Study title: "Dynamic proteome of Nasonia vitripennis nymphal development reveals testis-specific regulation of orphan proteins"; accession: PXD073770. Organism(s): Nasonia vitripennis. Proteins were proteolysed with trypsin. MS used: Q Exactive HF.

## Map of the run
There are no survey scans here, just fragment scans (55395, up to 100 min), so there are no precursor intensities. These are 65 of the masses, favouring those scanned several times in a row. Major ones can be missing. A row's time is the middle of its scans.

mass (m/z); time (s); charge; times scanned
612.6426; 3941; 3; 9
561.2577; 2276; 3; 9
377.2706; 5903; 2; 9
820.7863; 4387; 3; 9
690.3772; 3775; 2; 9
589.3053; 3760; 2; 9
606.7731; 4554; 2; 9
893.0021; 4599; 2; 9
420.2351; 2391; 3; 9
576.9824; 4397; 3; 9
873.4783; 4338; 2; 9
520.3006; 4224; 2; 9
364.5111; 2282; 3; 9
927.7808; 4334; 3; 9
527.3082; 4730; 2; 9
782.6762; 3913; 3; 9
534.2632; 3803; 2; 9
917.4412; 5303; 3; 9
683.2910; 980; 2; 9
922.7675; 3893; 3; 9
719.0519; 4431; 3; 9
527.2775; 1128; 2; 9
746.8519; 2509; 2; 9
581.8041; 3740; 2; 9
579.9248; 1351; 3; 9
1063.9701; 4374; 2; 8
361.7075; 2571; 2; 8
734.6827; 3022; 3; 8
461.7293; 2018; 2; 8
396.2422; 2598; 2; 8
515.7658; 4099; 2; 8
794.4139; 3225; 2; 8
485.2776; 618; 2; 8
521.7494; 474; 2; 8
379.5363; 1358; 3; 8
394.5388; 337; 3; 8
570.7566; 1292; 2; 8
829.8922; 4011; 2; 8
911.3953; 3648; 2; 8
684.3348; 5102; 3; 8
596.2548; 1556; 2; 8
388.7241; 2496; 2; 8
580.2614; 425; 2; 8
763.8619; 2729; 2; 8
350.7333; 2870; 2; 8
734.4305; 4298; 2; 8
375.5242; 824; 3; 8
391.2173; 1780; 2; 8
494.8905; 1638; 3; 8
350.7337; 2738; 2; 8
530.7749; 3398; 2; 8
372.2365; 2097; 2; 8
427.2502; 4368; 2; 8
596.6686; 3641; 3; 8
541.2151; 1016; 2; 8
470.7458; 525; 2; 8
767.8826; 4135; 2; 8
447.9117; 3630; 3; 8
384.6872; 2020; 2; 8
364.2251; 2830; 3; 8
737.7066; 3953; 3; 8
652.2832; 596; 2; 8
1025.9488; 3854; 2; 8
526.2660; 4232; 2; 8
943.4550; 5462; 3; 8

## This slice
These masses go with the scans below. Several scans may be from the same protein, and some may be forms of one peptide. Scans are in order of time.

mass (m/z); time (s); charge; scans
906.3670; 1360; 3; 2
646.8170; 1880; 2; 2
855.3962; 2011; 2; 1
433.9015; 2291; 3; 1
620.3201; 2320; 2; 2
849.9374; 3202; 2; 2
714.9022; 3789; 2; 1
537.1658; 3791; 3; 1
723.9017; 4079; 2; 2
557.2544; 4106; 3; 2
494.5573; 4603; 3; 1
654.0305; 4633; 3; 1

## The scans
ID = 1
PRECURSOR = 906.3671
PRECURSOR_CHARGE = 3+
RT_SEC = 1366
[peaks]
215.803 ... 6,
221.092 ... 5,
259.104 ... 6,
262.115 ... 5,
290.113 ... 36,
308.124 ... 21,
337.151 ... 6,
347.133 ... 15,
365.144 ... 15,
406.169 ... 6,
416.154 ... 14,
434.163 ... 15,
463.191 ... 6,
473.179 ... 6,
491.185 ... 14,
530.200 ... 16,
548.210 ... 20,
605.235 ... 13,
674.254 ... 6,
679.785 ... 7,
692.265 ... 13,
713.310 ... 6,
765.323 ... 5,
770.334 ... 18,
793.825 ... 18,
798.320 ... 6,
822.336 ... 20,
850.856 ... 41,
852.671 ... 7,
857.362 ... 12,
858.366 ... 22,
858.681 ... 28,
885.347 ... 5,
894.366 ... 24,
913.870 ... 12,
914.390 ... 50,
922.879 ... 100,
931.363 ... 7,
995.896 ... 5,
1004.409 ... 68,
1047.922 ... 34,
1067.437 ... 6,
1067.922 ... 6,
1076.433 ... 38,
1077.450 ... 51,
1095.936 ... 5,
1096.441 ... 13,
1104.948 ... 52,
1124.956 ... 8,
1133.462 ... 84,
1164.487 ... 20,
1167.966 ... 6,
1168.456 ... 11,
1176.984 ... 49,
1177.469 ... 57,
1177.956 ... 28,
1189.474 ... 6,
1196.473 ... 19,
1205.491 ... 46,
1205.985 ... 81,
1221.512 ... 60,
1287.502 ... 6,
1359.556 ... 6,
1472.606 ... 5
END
Marked peaks: no ion series assigned
Likeliest peptide: unidentified

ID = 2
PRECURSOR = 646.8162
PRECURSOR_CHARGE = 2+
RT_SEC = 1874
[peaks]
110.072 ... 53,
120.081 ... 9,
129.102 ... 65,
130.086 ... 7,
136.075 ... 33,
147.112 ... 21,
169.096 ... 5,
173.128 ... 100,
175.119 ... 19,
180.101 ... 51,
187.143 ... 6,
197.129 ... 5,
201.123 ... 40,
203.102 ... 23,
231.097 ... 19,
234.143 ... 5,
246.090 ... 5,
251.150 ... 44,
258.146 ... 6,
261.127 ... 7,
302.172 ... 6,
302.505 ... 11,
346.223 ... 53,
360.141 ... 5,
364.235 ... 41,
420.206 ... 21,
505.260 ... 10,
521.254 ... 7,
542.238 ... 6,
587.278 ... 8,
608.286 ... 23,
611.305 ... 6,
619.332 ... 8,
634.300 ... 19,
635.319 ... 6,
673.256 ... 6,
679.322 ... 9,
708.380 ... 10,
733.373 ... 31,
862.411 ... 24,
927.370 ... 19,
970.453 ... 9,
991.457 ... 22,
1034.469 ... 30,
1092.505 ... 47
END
Marked peaks: 147.112 -> y1+ +K | 505.260 -> y4+ +TQE | 634.300 -> y5+ +E | 733.373 -> y6+ +V | 862.411 -> y7+ +E | 991.457 -> y8+ +E | 1092.505 -> y9+ +T | 201.123 -> b2+ +SI | 302.172 -> b3+ +T | 129.102 -> y1-H2O+ | 130.086 -> y1-NH3+ | 258.146 -> y2-H2O+ | 542.238 -> b5-H2O+ | 173.128 -> a2+ | 360.141 -> internal TEE
Likeliest peptide: SITEEVETQEK 99%

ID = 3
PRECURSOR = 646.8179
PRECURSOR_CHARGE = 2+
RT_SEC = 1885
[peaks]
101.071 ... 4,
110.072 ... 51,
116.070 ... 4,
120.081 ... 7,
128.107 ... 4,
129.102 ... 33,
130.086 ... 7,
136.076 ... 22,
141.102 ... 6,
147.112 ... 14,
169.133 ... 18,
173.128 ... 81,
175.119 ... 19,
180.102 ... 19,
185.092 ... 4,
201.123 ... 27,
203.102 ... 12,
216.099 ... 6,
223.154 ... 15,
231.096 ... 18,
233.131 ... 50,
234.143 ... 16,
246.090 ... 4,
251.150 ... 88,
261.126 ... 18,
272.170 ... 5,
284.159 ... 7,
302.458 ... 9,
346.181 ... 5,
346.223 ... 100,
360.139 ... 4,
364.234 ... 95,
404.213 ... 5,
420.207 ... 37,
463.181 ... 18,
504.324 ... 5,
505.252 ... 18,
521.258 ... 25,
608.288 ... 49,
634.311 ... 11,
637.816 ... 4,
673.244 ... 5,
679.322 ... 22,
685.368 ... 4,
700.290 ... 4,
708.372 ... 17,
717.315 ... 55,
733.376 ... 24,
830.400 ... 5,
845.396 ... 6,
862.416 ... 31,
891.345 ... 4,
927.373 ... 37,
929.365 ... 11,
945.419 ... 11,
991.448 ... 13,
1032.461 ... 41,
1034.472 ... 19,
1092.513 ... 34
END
Same precursor as scan 2 and at about the same time. Recurring here: scan 2's b2+, y1+, y4+, y5+, y6+, y7+, y8+ and y9+.
Marked peaks: 147.112 -> y1+ +K | 404.213 -> y3+ +QE | 505.252 -> y4+ +T | 634.311 -> y5+ +E | 733.376 -> y6+ +V | 862.416 -> y7+ +E | 991.448 -> y8+ +E | 1092.513 -> y9+ +T | 201.123 -> b2+ +SI | 129.102 -> y1-H2O+ | 130.086 -> y1-NH3+ | 845.396 -> y7-NH3+ | 284.159 -> b3-H2O+ | 173.128 -> a2+ | 637.816 -> precursor-H2O++ | 360.139 -> internal TEE | 101.071 -> imm. Q
Likeliest peptide: SITEEVETQEK 99%

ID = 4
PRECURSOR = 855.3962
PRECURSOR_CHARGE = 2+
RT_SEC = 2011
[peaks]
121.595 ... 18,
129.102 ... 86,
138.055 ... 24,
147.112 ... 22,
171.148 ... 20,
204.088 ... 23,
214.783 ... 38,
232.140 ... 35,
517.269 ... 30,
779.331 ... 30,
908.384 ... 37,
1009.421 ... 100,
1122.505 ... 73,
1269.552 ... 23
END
Marked peaks: 232.140 -> y2+ +GR | 517.269 -> y5+ +GVE | 779.331 -> y7+ +M(ox)D | 908.384 -> y8+ +E | 1009.421 -> y9+ +T | 1122.505 -> y10+ +L | 1269.552 -> y11+ +M(ox) | 171.148 -> a2+
Likeliest peptide: VVNQM(ox)LTEM(ox)DGVEGR 99%

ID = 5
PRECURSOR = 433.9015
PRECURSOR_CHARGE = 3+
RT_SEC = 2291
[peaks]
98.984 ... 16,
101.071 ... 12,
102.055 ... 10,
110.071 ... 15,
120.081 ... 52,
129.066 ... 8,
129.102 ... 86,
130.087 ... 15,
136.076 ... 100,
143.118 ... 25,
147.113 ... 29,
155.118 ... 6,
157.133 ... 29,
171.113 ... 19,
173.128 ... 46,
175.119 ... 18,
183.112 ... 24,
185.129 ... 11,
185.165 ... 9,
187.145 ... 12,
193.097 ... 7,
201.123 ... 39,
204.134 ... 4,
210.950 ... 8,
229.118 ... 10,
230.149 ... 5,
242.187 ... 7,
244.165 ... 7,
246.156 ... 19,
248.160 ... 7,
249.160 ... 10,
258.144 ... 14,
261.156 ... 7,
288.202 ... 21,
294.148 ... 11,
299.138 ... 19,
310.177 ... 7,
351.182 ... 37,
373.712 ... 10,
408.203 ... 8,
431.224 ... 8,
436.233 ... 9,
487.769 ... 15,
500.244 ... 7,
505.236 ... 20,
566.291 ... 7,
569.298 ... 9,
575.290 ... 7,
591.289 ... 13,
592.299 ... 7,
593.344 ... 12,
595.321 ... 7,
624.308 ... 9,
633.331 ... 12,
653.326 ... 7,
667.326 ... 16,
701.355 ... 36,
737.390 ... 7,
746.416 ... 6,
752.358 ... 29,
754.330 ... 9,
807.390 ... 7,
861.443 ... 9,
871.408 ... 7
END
Marked peaks: 175.119 -> y1+ +R | 246.156 -> y2+ +A | 701.355 -> y6+ | 351.182 -> y6++ | 436.233 -> y8++ +GI | 229.118 -> b2+ +EV | 102.055 -> a1+ | 201.123 -> a2+
Likeliest peptide: EVSLGIPDKDAR 90%
Probably co-isolated: YYLDLKENSR (3+), giving 505.236 -> y4+ | 633.331 -> y5+ | 746.416 -> y6+ | 861.443 -> y7+

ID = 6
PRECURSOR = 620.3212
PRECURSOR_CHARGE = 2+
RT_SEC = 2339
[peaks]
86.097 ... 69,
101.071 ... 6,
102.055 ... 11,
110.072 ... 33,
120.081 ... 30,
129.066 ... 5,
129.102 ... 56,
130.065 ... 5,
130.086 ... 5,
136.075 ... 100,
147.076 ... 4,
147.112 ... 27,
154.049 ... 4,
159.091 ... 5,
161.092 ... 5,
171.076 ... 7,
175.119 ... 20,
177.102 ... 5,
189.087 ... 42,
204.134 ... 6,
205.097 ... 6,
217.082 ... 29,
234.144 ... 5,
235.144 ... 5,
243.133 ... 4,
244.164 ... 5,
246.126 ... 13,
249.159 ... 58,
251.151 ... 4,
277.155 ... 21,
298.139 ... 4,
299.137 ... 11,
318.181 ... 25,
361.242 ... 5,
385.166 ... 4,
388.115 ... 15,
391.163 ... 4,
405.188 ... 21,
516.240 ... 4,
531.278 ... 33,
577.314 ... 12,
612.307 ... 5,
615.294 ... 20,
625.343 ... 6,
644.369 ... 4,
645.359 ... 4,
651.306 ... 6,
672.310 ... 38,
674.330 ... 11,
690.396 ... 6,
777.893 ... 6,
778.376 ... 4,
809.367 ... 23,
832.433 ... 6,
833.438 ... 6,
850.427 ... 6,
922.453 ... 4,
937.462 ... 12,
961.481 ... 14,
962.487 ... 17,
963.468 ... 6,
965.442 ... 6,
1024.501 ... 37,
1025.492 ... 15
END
Marked peaks: 147.112 -> y1+ +K | 204.134 -> y2+ +G | 615.294 -> y6+ | 672.310 -> y7+ +G | 809.367 -> y8+ +H | 405.188 -> y8++ | 922.453 -> y9+ +L | 205.097 -> b2+ +GF | 318.181 -> b3+ +L | 625.343 -> b6+ +LHG | 129.102 -> y1-H2O+ | 130.086 -> y1-NH3+ | 177.102 -> a2+ | 86.097 -> imm. L/I | 110.072 -> imm. H | 120.081 -> imm. F
Likeliest peptide: GFLLHGPPGC(cam)GK 99%
Probably co-isolated: SESSC(cam)LSELTK (2+), giving 217.082 -> b2+ | 361.242 -> y3+ | 577.314 -> y5+ | 690.396 -> y6+ | 850.427 -> y7+ | 937.462 -> y8+ | 1024.501 -> y9+

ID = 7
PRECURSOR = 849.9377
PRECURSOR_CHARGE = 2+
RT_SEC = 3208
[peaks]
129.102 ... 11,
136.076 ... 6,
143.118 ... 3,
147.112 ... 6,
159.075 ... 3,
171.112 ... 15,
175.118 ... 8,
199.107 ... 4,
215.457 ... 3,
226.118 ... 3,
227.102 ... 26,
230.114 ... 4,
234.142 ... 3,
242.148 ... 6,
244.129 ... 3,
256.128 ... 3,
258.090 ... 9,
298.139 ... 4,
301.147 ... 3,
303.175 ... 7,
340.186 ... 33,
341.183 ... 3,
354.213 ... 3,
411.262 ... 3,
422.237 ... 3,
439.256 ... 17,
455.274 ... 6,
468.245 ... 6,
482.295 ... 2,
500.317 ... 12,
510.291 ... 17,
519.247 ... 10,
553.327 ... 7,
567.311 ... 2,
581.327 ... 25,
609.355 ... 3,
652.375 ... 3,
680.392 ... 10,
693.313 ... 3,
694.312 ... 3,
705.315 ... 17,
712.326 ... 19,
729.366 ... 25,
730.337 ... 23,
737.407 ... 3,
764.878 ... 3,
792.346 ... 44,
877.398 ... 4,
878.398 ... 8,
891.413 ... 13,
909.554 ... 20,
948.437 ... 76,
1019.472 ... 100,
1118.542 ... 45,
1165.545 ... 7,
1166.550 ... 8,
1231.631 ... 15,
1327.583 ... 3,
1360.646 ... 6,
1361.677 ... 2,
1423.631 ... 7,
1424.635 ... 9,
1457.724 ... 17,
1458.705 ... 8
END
Marked peaks: 175.118 -> y1+ +R | 303.175 -> y2+ +Q | 519.247 -> y4+ +SE | 705.315 -> y6+ +GE | 792.346 -> y7+ +S | 891.413 -> y8+ +V | 948.437 -> y9+ +G | 1019.472 -> y10+ +A | 1118.542 -> y11+ +V | 1231.631 -> y12+ +L | 1360.646 -> y13+ +E | 1457.724 -> y14+ +P | 729.366 -> y14++ | 764.878 -> y15++ +A | 171.112 -> b2+ +VA | 242.148 -> b3+ +A | 468.245 -> b5+ +PE | 581.327 -> b6+ +L | 680.392 -> b7+ +V | 143.118 -> a2+ | 199.107 -> internal PE-CO | 226.118 -> internal GVS-H2O | 227.102 -> internal PE | 244.129 -> internal GVS | 298.139 -> internal APE | 340.186 -> internal PEL | 439.256 -> internal PELV | 510.291 -> internal PELVA | 567.311 -> internal PELVAG
Likeliest peptide: VAAPELVAGVSGESEQR 99%
Probably co-isolated: SAAAYEQNAFKDELVPVNVPQKK (3+), giving 147.112 -> y1+ | 159.075 -> b2+ | 230.114 -> b3+ | 301.147 -> b4+ | 500.317 -> y4+ | 909.554 -> y8+

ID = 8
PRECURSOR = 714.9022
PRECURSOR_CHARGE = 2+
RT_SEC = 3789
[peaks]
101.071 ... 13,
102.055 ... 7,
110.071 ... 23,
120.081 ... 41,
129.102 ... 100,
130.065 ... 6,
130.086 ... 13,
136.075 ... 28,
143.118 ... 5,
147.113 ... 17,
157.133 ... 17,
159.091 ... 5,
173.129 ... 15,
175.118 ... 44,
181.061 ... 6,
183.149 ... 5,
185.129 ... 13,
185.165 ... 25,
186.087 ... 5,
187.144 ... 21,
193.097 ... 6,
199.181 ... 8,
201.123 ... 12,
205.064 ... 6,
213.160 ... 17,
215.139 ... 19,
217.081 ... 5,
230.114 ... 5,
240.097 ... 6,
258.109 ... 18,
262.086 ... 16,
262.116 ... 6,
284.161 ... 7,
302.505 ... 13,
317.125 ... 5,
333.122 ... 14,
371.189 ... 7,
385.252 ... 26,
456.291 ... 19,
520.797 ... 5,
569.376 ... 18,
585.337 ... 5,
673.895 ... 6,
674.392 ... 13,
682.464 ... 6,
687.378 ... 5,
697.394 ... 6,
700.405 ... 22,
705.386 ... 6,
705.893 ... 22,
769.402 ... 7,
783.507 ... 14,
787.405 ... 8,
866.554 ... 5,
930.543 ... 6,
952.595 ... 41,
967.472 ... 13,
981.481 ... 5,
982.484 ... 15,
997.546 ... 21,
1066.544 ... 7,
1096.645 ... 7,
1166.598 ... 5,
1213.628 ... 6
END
Marked peaks: 175.118 -> y1+ +R | 385.252 -> y3+ +PI | 456.291 -> y4+ +A | 569.376 -> y5+ +L | 682.464 -> y6+ +I | 783.507 -> y7+ +T | 930.543 -> y8+ +M(ox) | 258.109 -> b2+ +QE | 371.189 -> b3+ +L | 520.797 -> y9-H2O++ | 240.097 -> b2-H2O+ | 101.071 -> a1+ | 230.114 -> a2+ | 705.893 -> precursor-H2O++ | 102.055 -> imm. E
Likeliest peptide: QELQM(ox)TILAPIR 90%

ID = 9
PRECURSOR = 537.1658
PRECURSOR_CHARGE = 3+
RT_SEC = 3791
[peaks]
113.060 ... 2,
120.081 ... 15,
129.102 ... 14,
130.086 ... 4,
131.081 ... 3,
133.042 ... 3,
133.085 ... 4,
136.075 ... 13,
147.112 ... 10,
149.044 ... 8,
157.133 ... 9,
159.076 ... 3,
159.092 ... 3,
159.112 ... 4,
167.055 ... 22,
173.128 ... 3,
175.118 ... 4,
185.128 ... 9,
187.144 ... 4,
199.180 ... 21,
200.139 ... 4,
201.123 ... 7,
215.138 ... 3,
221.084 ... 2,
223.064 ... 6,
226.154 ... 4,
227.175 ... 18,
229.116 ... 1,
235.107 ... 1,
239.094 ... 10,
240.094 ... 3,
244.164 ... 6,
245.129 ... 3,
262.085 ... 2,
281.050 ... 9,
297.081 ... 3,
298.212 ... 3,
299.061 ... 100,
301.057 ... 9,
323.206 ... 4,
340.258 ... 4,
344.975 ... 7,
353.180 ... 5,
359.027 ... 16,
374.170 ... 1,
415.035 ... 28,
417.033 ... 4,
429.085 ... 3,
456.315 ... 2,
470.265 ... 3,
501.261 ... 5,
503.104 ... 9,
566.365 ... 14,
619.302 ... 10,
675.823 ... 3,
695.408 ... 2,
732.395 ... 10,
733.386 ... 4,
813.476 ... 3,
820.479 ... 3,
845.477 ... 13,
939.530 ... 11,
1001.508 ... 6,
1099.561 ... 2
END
Marked peaks: no ion series assigned
Likeliest peptide: unknown

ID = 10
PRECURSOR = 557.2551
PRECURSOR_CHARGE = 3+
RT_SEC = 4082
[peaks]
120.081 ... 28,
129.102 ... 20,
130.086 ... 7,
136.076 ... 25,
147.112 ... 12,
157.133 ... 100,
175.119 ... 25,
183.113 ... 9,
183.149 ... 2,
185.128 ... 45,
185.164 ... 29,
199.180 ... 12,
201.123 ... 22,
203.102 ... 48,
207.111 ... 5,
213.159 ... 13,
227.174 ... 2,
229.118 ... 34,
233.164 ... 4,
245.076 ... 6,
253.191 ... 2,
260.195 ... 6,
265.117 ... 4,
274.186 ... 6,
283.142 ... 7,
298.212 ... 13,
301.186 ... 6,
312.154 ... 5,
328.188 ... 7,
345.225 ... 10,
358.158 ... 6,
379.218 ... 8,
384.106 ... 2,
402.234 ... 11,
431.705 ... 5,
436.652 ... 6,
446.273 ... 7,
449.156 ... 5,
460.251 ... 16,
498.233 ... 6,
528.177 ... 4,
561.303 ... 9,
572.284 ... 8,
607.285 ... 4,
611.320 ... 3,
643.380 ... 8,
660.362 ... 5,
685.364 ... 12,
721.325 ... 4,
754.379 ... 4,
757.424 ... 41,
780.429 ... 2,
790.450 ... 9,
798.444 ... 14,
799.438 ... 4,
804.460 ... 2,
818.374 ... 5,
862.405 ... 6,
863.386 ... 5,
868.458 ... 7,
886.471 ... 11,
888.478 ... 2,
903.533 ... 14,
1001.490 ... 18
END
Marked peaks: no ion series assigned
Likeliest peptide: unidentified
Several fragments fit a peptide of similar m/z: LDEPVDWIK (2+), giving 147.112 -> y1+ | 229.118 -> b2+ | 260.195 -> y2+ | 358.158 -> b3+ | 446.273 -> y3+ | 561.303 -> y4+ | 757.424 -> y6+ | 886.471 -> y7+ | 1001.490 -> y8+

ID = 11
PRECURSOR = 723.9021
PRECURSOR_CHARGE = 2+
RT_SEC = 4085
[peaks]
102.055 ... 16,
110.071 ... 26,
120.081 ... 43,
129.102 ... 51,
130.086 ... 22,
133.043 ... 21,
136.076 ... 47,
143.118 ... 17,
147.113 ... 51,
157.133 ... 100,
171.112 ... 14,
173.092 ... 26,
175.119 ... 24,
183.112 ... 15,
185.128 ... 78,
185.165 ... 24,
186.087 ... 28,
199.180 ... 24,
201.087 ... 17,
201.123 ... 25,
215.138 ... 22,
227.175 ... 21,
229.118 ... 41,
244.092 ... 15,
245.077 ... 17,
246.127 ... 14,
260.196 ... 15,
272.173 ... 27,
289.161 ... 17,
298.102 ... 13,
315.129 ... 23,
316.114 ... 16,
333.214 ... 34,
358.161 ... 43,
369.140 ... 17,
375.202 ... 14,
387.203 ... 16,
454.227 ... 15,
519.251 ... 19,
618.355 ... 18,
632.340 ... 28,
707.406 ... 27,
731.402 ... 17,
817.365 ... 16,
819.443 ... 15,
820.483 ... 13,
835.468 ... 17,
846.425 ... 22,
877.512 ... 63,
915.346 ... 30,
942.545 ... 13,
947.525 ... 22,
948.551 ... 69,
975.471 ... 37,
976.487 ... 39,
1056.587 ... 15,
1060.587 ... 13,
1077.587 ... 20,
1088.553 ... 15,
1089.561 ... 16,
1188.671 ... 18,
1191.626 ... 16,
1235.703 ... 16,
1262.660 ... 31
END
Marked peaks: 147.113 -> y1+ +K | 333.214 -> y3+ +SV | 707.406 -> y6+ +NFI | 820.483 -> y7+ +I | 877.512 -> y8+ +G | 948.551 -> y9+ +A | 1077.587 -> y10+ +E | 1191.626 -> y11+ +N | 1262.660 -> y12+ +A | 185.128 -> b2+ +AI | 129.102 -> y1-H2O+ | 130.086 -> y1-NH3+ | 157.133 -> a2+ | 315.129 -> internal ANE | 375.202 -> internal INF | 102.055 -> imm. E | 120.081 -> imm. F
Likeliest peptide: AIANEAGINFISVK 99%
Probably co-isolated: IDEIEDVLTENR (2+), giving 175.119 -> y1+ | 229.118 -> b2+ | 289.161 -> y2+ | 358.161 -> b3+ | 519.251 -> y4+ | 731.402 -> y6+ | 846.425 -> y7+ | 975.471 -> y8+ | 1088.553 -> y9+

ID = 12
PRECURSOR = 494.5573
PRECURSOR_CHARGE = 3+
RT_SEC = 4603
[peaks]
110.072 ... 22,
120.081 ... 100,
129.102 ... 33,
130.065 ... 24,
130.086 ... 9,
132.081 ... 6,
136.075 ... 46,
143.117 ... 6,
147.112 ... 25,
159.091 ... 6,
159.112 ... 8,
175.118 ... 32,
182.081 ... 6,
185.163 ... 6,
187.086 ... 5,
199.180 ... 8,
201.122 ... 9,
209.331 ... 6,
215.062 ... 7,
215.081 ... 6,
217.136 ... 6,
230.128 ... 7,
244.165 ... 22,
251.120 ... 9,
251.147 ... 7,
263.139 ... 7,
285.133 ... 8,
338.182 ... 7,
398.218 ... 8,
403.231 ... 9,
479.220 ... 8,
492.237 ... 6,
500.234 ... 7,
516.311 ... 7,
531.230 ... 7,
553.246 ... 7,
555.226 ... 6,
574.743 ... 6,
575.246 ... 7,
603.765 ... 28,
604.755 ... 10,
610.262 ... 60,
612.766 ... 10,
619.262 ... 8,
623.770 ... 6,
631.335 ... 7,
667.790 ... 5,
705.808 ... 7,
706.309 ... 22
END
Marked peaks: no ion series assigned
Likeliest peptide: no peptide assigned

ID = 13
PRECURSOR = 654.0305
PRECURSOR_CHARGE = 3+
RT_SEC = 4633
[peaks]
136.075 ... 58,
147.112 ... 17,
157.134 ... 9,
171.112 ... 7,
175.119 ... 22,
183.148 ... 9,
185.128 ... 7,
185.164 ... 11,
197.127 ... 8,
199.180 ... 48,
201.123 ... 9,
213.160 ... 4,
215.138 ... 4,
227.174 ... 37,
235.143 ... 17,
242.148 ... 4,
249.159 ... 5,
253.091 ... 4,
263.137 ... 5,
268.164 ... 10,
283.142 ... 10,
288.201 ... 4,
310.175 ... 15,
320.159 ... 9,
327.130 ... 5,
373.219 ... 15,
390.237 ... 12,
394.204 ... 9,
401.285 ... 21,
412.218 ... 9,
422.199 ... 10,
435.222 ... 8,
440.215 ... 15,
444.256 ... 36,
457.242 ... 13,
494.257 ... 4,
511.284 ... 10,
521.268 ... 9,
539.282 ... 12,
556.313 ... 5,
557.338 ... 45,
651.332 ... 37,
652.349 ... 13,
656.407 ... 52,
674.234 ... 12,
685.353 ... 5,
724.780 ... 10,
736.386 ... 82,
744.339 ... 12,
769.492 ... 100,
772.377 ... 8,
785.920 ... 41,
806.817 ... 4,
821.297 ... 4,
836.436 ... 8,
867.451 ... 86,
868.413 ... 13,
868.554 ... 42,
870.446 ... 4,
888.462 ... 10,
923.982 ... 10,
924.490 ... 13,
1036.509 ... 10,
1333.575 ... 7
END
Marked peaks: 175.119 -> y1+ +R | 288.201 -> y2+ +L | 401.285 -> y3+ +I | 651.332 -> y11++ | 736.386 -> y13++ +GL | 785.920 -> y14++ +V | 867.451 -> y15++ +Y | 227.174 -> b2+ +IL | 390.237 -> b3+ +Y | 199.180 -> a2+ | 268.164 -> internal GLP | 320.159 -> internal YVG | 136.075 -> imm. Y
Likeliest peptide: ILYVGLPC(cam)ASDRVDILR 99%

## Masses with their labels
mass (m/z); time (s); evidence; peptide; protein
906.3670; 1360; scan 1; no label; -
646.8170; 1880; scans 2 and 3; SITEEVETQEK; AAA+ ATPase domain-containing protein (A0A7M7QEI5)
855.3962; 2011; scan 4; VVNQM(ox)LTEM(ox)DGVEGR; AAA+ ATPase domain-containing protein (A0A7M7QEI5)
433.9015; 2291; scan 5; EVSLGIPDKDAR; AAA+ ATPase domain-containing protein (A0A7M7QEI5)
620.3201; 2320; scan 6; GFLLHGPPGC(cam)GK; AAA+ ATPase domain-containing protein (A0A7M7QEI5)
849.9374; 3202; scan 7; VAAPELVAGVSGESEQR; AAA+ ATPase domain-containing protein (A0A7M7QEI5)
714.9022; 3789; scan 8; QELQM(ox)TILAPIR; AAA+ ATPase domain-containing protein (A0A7M7QEI5)
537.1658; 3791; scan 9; no label; -
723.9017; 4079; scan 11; AIANEAGINFISVK; AAA+ ATPase domain-containing protein (A0A7M7QEI5)
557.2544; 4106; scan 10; no label; -
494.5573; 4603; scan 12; no label; -
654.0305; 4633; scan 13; ILYVGLPC(cam)ASDRVDILR; AAA+ ATPase domain-containing protein (A0A7M7QEI5)

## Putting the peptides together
- Scans 2, 3, 4, 5, 6, 7, 8, 11 and 13: 8 peptides of AAA+ ATPase domain-containing protein (A0A7M7QEI5). These scans cover residues 312-323, 341-357, 441-452, 584-594, 748-759, 791-804, 858-872 and 900-916 of its 1033 residues.